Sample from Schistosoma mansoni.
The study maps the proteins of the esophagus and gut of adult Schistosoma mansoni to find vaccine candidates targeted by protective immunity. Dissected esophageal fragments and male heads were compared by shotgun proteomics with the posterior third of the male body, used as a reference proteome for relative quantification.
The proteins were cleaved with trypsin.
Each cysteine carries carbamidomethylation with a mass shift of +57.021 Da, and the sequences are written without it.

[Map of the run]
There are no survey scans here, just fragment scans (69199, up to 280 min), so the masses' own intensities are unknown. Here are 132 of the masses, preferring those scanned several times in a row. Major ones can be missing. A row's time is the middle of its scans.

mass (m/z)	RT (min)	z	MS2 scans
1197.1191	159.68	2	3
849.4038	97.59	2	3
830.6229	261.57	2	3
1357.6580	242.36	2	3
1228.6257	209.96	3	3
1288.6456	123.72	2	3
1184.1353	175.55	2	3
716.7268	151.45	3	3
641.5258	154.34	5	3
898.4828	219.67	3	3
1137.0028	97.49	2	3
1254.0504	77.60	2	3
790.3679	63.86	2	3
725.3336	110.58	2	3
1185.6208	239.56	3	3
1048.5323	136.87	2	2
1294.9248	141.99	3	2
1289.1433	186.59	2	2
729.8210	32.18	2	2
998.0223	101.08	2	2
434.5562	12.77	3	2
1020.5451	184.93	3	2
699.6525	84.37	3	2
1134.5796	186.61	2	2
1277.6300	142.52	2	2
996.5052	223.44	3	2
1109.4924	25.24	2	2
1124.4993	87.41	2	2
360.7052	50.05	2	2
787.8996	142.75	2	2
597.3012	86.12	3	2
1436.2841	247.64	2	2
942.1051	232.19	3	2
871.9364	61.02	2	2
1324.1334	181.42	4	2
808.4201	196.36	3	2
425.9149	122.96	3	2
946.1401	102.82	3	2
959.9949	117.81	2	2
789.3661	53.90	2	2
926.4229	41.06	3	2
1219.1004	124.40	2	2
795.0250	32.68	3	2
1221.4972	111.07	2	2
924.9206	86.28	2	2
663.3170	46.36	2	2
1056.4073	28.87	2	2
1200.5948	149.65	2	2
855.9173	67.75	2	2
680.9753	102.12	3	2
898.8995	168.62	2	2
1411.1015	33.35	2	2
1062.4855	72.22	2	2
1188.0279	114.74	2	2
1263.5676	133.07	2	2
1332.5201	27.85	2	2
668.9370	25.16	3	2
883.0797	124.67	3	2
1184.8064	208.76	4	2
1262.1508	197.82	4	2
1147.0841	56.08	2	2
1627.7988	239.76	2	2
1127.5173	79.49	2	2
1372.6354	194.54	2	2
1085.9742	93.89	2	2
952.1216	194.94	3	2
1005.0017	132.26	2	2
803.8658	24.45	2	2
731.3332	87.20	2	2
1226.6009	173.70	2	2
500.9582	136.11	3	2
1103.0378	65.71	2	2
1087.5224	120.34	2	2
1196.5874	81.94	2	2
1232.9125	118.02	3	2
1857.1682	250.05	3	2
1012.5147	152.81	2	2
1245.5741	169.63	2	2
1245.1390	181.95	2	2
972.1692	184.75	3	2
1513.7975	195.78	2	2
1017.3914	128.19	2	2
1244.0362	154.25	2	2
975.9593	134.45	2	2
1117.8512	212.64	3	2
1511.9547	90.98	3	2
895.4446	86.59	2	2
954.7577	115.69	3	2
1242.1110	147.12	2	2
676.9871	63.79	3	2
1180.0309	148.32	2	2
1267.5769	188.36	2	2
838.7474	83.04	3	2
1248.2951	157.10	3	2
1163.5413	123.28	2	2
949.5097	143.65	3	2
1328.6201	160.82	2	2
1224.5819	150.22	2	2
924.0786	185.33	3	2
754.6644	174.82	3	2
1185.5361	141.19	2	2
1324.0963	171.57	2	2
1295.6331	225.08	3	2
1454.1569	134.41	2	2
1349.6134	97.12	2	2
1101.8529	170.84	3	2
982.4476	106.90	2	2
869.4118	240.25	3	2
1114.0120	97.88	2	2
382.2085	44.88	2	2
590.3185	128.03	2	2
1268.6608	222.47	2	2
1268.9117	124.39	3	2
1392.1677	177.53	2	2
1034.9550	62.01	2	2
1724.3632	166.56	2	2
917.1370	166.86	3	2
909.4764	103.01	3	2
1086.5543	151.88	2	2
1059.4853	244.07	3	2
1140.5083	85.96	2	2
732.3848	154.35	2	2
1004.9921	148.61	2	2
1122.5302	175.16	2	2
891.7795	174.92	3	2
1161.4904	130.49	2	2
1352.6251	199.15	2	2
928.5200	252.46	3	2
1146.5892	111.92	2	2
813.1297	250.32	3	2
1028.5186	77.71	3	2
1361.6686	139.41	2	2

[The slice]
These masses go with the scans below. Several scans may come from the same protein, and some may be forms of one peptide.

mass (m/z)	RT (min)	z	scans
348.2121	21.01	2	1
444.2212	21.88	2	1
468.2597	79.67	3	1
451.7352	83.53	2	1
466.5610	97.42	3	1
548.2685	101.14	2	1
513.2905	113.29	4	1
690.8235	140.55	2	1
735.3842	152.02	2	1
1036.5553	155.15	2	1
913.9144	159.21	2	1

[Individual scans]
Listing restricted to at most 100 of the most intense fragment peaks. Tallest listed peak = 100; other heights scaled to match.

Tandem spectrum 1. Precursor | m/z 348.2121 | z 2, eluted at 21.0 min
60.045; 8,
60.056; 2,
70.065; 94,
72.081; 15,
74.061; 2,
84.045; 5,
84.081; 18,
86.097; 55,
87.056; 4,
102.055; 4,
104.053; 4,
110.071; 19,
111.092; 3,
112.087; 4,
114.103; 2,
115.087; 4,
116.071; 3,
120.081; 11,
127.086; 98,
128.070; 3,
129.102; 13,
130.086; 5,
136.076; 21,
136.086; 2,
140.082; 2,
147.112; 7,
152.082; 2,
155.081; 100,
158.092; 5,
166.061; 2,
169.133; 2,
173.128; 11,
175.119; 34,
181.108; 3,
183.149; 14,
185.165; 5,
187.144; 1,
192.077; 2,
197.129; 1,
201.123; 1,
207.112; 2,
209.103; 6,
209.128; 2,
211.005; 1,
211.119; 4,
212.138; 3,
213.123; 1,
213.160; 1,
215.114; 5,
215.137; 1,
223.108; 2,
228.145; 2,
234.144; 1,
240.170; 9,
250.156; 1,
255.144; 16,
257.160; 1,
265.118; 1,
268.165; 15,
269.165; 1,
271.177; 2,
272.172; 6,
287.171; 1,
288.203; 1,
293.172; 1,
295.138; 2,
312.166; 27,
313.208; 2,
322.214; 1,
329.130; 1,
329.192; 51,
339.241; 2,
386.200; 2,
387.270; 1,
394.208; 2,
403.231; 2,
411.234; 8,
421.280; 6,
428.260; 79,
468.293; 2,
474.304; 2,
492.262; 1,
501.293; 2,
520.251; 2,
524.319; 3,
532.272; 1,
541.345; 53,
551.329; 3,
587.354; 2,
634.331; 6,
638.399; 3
Identified fragments:
175.119	y1 +R
272.172	y2 +P
329.192	y3 +G
428.260	y4 +V
541.345	y5 +L
271.177	y5 2+
638.399	y6 +P
155.081	b2 +GP
268.165	b3 +L
158.092	y1-NH3
255.144	y2-NH3
312.166	y3-NH3
411.234	y4-NH3
524.319	y5-NH3
250.156	b3-H2O
127.086	a2
240.170	a3
185.165	int. LV-CO
213.160	int. LV
70.065	Imm-P
72.081	Imm-V
86.097	Imm-L/I
112.087	Imm-R-NH3
Peptide: GPLVGPR
Reliability: firm, 99%

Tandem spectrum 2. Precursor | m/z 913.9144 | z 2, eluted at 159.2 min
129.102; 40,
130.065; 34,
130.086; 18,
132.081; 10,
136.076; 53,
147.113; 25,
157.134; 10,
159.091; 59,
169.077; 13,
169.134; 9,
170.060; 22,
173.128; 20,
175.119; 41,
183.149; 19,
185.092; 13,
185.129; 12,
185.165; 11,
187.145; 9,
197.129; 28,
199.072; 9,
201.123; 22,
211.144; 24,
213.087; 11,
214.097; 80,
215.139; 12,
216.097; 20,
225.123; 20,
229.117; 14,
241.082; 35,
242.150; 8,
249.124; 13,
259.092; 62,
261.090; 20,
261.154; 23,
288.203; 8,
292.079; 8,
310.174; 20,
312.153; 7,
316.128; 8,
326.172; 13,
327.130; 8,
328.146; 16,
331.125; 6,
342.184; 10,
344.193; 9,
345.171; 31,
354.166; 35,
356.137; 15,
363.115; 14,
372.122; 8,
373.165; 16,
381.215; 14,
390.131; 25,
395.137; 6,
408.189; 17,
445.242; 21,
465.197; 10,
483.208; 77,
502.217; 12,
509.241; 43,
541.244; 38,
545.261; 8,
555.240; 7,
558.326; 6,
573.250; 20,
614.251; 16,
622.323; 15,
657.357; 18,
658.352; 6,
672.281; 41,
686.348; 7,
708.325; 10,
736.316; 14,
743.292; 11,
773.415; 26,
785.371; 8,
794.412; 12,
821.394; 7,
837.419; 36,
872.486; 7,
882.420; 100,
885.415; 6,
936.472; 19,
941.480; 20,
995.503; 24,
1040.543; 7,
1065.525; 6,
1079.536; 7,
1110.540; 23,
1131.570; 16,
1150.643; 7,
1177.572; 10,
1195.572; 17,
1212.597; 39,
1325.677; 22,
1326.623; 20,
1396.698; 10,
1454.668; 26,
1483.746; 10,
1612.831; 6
Identified fragments:
147.113	y1 +K
310.174	y2 +Y
381.215	y3 +A
541.244	y4 +C
672.281	y5 +M
785.371	y6 +I
882.420	y7 +P
995.503	y8 +L
1110.540	y9 +D
1454.668	y12 +ENT
373.165	b2 +WW
502.217	b3 +E
129.102	y1-H2O
130.086	y1-NH3
345.171	a2
326.172	int. DLP
331.125	int. NTD
342.184	int. PIM
363.115	int. MCA
395.137	int. CAY
573.250	int. PIMCA
736.316	int. PIMCAY
136.076	Imm-Y
159.091	Imm-W
Peptide: WWENTDLPIMCAYK
Reliability: firm, 99%

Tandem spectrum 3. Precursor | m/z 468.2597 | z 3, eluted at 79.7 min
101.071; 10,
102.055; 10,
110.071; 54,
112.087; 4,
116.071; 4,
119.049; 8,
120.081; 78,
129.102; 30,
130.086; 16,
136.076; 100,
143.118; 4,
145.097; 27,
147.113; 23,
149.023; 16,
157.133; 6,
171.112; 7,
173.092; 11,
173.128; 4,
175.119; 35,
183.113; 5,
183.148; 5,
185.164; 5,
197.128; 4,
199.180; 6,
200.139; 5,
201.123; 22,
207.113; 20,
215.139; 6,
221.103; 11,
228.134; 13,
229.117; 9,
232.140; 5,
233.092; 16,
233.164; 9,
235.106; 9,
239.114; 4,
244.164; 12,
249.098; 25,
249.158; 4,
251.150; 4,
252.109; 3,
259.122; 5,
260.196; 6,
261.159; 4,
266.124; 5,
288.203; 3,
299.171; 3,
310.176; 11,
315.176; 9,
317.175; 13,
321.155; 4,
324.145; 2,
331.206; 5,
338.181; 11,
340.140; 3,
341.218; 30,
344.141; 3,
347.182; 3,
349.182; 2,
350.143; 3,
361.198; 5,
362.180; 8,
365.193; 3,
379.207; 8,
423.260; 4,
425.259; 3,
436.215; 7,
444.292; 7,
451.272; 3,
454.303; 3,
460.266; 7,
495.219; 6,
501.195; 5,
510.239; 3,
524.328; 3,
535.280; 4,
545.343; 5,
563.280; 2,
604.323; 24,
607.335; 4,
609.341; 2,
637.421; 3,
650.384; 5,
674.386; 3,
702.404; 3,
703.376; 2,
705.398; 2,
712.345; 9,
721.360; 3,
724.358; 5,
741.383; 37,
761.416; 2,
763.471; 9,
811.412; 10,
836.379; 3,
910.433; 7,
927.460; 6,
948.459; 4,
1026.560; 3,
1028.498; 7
Identified fragments:
147.113	y1 +K
244.164	y2 +P
341.218	y3 +P
171.112	y3 2+
454.303	y4 +L
705.398	y6 +HN
229.117	b2 +ID
129.102	y1-H2O
130.086	y1-NH3
201.123	a2
102.055	Imm-E
110.071	Imm-H
Peptide: IDIENIHNLPPK
Reliability: firm, 99%
Further peaks fit a co-eluting peptide: YNPTWHCIVGR/3 at m/z 468.23, with y1 175.119, y2 232.140, y3 331.206, y4 444.292, y5 604.323, y6 741.383, y7 927.460

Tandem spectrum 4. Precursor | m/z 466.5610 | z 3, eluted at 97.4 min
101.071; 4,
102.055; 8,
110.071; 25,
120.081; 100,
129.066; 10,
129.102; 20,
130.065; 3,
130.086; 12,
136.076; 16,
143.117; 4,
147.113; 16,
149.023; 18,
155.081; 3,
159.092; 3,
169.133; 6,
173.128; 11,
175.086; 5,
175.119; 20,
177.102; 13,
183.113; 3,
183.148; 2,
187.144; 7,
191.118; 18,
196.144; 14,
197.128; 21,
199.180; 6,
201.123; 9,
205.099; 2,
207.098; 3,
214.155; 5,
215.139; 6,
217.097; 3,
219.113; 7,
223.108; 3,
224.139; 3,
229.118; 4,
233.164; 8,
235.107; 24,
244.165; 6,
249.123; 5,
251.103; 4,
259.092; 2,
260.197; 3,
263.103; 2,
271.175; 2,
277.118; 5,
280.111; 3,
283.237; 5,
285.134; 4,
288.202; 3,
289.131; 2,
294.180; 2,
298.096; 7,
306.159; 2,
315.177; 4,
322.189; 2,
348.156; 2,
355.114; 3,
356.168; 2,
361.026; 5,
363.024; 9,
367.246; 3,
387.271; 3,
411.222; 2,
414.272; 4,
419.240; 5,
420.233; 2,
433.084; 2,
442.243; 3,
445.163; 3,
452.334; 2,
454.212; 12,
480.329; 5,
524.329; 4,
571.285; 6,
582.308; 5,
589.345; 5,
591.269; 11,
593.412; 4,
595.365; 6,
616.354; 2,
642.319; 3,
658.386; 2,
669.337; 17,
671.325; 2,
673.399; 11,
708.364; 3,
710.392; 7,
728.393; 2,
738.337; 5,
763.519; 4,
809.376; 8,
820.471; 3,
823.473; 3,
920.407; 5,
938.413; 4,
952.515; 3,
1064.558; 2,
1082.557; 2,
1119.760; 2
Identified fragments:
147.113	y1 +K
294.180	y2 +F
454.212	y3 +C
591.269	y4 +H
738.337	y5 +F
809.376	y6 +A
938.413	y7 +E
129.102	y1-H2O
130.086	y1-NH3
920.407	y7-H2O
224.139	b2-H2O
442.243	b4-H2O
571.285	b5-H2O
642.319	b6-H2O
101.071	a1
214.155	a2
348.156	int. AFE
356.168	int. AFH
445.163	int. FHC
102.055	Imm-E
110.071	Imm-H
120.081	Imm-F
Peptide: QIAFEAFHCFK
Reliability: firm, 99%
Further peaks fit a co-eluting peptide: LTVEEIDAHLVR/3 at m/z 465.59, with y1 175.119, b2 215.139, y3 387.271, y4 524.329, y5 595.365, y6 710.392, y7 823.473, y8 952.515

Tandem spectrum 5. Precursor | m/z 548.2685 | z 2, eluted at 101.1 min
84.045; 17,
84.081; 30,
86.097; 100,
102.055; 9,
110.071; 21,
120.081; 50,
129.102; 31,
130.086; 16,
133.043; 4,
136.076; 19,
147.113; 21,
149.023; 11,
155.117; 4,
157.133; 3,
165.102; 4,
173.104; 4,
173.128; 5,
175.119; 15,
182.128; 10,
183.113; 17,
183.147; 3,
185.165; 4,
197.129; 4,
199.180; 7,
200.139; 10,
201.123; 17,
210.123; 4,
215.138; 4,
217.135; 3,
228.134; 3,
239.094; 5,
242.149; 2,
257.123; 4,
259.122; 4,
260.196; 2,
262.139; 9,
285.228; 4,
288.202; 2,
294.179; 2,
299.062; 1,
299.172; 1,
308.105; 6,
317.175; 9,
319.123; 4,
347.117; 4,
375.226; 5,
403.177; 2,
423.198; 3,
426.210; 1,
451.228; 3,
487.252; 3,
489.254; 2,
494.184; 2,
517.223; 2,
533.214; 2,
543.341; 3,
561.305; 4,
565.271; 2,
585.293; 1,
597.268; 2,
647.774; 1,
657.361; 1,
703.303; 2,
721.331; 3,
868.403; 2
Identified fragments:
147.113	y1 +K
262.139	y2 +D
375.226	y3 +L
561.305	y4 +W
721.331	y5 +C
868.403	y6 +F
228.134	b2 +QV
129.102	y1-H2O
130.086	y1-NH3
210.123	b2-H2O
517.223	b4-H2O
703.303	b5-H2O
200.139	a2
308.105	int. FC
319.123	int. CW-CO
347.117	int. CW
494.184	int. FCW
84.045	Imm-Q-NH3
84.081	Imm-K-NH3
86.097	Imm-L/I
120.081	Imm-F
133.043	Imm-C(cam)
Peptide: QVFCWLDK
Reliability: firm, 99%

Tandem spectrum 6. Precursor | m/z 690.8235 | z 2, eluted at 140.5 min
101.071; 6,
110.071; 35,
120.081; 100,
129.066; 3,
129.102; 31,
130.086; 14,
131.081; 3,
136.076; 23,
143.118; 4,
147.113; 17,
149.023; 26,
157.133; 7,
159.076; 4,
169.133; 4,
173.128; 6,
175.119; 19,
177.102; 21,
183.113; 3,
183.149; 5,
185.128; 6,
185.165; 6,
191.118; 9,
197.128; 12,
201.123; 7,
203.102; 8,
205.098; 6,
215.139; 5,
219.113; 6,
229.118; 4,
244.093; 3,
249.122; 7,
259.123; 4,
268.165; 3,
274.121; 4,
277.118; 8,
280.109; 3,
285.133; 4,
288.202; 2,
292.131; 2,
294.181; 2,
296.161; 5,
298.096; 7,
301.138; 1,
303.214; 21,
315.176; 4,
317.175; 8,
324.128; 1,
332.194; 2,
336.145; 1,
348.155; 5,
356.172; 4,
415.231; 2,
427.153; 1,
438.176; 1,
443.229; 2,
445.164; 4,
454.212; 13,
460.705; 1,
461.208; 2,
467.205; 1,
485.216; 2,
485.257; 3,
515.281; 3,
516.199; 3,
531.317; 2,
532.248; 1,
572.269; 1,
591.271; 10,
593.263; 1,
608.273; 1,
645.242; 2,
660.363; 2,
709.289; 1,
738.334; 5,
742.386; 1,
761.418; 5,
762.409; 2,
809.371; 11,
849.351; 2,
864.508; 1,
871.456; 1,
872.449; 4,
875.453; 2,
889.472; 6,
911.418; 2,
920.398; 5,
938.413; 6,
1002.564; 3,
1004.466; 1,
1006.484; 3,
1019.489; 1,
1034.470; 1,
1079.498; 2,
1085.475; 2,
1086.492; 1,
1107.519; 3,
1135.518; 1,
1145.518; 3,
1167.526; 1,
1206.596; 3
Against scan 4, the neutral mass is about 17.03 Da lighter. Recurring here: scan 4's y1, y2, y3, y4, y5, y6 and y7.
Identified fragments:
147.113	y1 +K
294.181	y2 +F
454.212	y3 +C
591.271	y4 +H
738.334	y5 +F
809.371	y6 +A
938.413	y7 +E
1085.475	y8 +F
296.161	b3 +[Gln->pyro-Glu]-QIA
443.229	b4 +F
572.269	b5 +E
129.102	y1-H2O
130.086	y1-NH3
920.398	y7-H2O
460.705	y7-H2O 2+
461.208	y7-NH3 2+
197.128	a2
268.165	a3
415.231	a4
332.194	int. IAF
348.155	int. AFE
356.172	int. AFH
445.164	int. FHC
485.216	int. EAFH
516.199	int. AFHC
101.071	Imm-Q
110.071	Imm-H
120.081	Imm-F
Peptide: [Gln->pyro-Glu]-QIAFEAFHCFK
Reliability: firm, 99%

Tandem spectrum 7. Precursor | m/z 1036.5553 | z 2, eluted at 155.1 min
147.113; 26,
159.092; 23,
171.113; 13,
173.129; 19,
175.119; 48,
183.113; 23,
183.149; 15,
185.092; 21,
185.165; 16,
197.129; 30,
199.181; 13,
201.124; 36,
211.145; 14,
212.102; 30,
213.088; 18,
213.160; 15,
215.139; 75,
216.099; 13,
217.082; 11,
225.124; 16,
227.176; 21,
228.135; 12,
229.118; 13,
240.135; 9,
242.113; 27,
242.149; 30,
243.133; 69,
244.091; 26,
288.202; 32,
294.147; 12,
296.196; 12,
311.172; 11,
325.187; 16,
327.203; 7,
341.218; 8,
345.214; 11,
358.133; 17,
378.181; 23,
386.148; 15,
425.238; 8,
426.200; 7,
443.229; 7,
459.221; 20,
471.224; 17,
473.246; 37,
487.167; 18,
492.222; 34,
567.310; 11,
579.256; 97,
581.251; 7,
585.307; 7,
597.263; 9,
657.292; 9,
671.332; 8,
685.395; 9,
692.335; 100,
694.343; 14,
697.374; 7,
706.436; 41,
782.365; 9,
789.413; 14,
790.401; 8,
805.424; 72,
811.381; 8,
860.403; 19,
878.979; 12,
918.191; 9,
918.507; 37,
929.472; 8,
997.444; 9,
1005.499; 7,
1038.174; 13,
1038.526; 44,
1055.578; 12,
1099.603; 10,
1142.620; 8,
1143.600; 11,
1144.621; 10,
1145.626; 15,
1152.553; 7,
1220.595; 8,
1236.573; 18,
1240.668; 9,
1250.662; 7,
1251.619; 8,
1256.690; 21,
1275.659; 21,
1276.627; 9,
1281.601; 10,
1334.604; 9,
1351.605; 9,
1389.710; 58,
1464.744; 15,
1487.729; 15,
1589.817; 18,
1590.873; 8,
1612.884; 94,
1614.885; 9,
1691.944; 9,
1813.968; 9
Identified fragments:
147.113	y1 +K
378.181	y3 +CA
492.222	y4 +N
579.256	y5 +S
692.335	y6 +L
805.424	y7 +I
918.507	y8 +I
1145.626	y10 +NI
243.133	b2 +EL
201.124	y2-NH3
225.124	b2-H2O
567.310	b5-H2O
1250.662	b11-NH3
215.139	a2
341.218	int. NII
358.133	int. NEN
Peptide: ELIQTVNENIIILSNCAK
Reliability: firm, 99%

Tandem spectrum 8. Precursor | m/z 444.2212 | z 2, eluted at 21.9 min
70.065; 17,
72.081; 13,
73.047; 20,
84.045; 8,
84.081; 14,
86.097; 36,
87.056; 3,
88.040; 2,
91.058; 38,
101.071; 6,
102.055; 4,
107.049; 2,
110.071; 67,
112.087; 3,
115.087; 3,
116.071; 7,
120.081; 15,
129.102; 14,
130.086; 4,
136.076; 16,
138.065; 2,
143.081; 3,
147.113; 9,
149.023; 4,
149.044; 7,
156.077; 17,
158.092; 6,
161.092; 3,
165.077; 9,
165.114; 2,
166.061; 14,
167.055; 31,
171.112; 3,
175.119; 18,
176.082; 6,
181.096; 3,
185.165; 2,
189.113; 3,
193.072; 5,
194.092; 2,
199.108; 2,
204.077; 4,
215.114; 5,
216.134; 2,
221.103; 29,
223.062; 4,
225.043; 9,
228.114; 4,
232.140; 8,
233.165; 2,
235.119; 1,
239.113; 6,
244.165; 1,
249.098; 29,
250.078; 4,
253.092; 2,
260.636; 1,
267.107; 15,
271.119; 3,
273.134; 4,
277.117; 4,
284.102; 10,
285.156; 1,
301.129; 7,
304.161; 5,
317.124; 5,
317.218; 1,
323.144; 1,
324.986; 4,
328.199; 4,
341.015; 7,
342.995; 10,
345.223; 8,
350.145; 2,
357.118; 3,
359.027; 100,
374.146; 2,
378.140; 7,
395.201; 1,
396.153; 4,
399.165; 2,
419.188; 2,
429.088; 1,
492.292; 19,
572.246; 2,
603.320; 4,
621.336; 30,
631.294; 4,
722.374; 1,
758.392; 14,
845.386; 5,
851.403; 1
Identified fragments:
175.119	y1 +R
232.140	y2 +G
345.223	y3 +L
492.292	y4 +F
621.336	y5 +E
758.392	y6 +H
267.107	b2 +EH
396.153	b3 +E
158.092	y1-NH3
215.114	y2-NH3
328.199	y3-NH3
603.320	y5-H2O
249.098	b2-H2O
378.140	b3-H2O
102.055	a1
239.113	a2
84.045	Imm-E-H2O
86.097	Imm-L/I
110.071	Imm-H
112.087	Imm-R-NH3
120.081	Imm-F
Peptide: EHEFLGR
Reliability: firm, 99%

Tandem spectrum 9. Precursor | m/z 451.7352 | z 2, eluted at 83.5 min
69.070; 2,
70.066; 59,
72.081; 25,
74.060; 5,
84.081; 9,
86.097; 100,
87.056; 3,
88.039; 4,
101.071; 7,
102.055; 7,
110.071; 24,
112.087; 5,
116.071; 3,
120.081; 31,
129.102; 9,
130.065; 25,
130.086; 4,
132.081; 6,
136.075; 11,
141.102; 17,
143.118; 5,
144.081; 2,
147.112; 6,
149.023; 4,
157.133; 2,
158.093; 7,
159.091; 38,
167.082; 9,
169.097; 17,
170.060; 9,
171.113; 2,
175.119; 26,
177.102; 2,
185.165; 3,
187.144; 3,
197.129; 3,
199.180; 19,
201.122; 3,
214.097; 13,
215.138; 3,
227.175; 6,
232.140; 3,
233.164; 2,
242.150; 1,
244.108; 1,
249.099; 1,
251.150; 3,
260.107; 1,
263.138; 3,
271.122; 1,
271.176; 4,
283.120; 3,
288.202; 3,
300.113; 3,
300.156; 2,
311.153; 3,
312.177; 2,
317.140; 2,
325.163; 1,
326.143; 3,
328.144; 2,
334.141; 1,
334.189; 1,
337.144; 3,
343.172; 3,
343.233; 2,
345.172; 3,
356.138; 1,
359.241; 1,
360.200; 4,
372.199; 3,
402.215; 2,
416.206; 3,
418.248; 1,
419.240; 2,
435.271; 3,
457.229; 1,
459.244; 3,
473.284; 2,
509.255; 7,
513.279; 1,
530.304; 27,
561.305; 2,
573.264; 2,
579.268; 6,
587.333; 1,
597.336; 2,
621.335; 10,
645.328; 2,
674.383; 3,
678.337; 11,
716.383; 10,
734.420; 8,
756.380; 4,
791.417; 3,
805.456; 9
Identified fragments:
175.119	y1 +R
232.140	y2 +G
360.200	y3 +Q
473.284	y4 +I
530.304	y5 +G
716.383	y6 +W
158.093	y1-NH3
343.172	y3-NH3
513.279	y5-NH3
345.172	a2
86.097	Imm-L/I
101.071	Imm-Q
112.087	Imm-R-NH3
159.091	Imm-W
Peptide: WWGIQGR
Reliability: firm, 99%

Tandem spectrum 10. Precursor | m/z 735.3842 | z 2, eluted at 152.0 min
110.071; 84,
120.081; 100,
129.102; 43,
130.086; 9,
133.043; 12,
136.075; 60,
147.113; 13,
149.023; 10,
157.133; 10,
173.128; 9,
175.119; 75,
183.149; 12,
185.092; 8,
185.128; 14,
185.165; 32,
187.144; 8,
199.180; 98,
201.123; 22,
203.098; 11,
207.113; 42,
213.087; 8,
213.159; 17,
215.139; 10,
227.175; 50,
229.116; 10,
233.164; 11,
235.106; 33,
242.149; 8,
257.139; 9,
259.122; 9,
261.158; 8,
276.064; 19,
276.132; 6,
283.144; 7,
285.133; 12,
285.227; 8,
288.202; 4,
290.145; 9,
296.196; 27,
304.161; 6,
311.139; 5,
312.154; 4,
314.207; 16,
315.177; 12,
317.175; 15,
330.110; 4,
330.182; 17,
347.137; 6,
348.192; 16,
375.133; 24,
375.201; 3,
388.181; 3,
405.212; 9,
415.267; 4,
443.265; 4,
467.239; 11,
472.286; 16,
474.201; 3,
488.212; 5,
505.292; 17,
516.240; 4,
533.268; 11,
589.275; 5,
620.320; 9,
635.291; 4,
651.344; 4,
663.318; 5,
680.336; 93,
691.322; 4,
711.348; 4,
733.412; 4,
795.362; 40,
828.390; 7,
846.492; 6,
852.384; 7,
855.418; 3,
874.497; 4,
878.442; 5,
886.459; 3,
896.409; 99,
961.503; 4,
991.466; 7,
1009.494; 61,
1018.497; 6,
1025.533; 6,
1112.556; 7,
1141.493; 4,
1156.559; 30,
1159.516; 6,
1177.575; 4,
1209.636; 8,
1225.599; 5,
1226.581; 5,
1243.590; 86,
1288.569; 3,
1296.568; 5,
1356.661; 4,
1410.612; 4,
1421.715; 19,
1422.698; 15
Identified fragments:
175.119	y1 +R
304.161	y2 +E
405.212	y3 +T
533.268	y4 +Q
680.336	y5 +F
795.362	y6 +D
896.409	y7 +T
1009.494	y8 +L
1156.559	y9 +F
1243.590	y10 +S
227.175	b2 +LL
314.207	b3 +S
388.181	y3-NH3
516.240	y4-NH3
296.196	b3-H2O
443.265	b4-H2O
199.180	a2
173.128	int. LS-CO
187.144	int. LT-CO
201.123	int. LS
207.113	int. SF-CO
215.139	int. LT
233.164	int. FL-CO
235.106	int. SF
261.158	int. FL
276.132	int. FQ
330.182	int. LSF-H2O
348.192	int. LSF
120.081	Imm-F
Peptide: LLSFLTDFQTER
Reliability: firm, 99%

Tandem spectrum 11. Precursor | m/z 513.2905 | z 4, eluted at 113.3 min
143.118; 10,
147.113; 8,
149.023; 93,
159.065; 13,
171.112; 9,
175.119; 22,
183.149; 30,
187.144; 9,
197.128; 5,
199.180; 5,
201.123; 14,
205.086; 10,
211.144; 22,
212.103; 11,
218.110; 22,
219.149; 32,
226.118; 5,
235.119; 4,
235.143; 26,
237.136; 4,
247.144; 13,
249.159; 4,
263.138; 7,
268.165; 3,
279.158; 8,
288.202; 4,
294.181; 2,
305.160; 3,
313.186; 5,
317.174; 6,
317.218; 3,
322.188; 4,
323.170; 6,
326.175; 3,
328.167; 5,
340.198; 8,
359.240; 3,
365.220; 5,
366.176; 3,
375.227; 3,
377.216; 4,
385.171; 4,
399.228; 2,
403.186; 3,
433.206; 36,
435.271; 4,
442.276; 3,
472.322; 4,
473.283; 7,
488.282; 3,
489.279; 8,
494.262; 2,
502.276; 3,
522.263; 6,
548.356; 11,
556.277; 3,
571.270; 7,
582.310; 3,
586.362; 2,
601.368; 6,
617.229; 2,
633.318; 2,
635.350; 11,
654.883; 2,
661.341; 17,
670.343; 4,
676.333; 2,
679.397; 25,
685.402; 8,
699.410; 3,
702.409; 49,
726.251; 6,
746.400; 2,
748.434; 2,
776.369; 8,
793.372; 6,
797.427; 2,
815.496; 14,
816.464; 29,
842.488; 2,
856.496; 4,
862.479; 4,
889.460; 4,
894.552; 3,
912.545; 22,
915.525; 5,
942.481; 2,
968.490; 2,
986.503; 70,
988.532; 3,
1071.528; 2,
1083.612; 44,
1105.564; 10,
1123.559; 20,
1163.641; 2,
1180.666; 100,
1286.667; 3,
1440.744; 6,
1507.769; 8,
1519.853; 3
Identified fragments:
175.119	y1 +R
322.188	y2 +F
435.271	y3 +L
548.356	y4 +I
679.397	y5 +M
340.198	y5 2+
816.464	y6 +H
915.525	y7 +V
1083.612	y9 +PA
1180.666	y10 +P
654.883	y11 2+ +K
1519.853	y13 +PN
247.144	b2 +VF
305.160	y2-NH3
1163.641	y10-NH3
219.149	a2
268.165	int. PAV
365.220	int. PPAV
502.276	int. PPAVH
633.318	int. PPAVHM
Peptide: VFVANPNKPPAVHMILFR
Reliability: firm, 99%

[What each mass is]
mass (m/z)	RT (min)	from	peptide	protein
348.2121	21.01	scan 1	GPLVGPR	Phosphatidylinositol transfer protein (A0A3Q0KMP2)
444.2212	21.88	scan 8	EHEFLGR	Fusion; RNA binding protein, putative (G4LVS7)
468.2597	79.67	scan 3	IDIENIHNLPPK	Phosphatidylinositol transfer protein (A0A3Q0KMP2)
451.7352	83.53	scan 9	WWGIQGR	Phosphatidylinositol transfer protein (A0A3Q0KMP2)
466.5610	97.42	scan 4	QIAFEAFHCFK	Calcium-binding protein 39-like (G4VB16)
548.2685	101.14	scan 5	QVFCWLDK	Phosphatidylinositol transfer protein (A0A3Q0KMP2)
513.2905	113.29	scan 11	VFVANPNKPPAVHMILFR	Calcium-binding protein 39-like (G4VB16)
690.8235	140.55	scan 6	[Gln->pyro-Glu]-QIAFEAFHCFK	Calcium-binding protein 39-like (G4VB16)
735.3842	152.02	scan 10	LLSFLTDFQTER	Calcium-binding protein 39-like (G4VB16)
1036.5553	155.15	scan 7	ELIQTVNENIIILSNCAK	Calcium-binding protein 39-like (G4VB16)
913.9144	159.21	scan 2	WWENTDLPIMCAYK	Phosphatidylinositol transfer protein (A0A3Q0KMP2)

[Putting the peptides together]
- Scans 1, 2, 3, 5 and 9: 5 peptides of Phosphatidylinositol transfer protein (A0A3Q0KMP2). These scans cover residues 134-145, 185-205, 213-219 and 238-245 of its 281 residues.
- Scans 4, 6, 7, 10 and 11: 4 peptides of Calcium-binding protein 39-like (G4VB16). These scans cover residues 12-29, 283-311 and 316-327 of its 359 residues.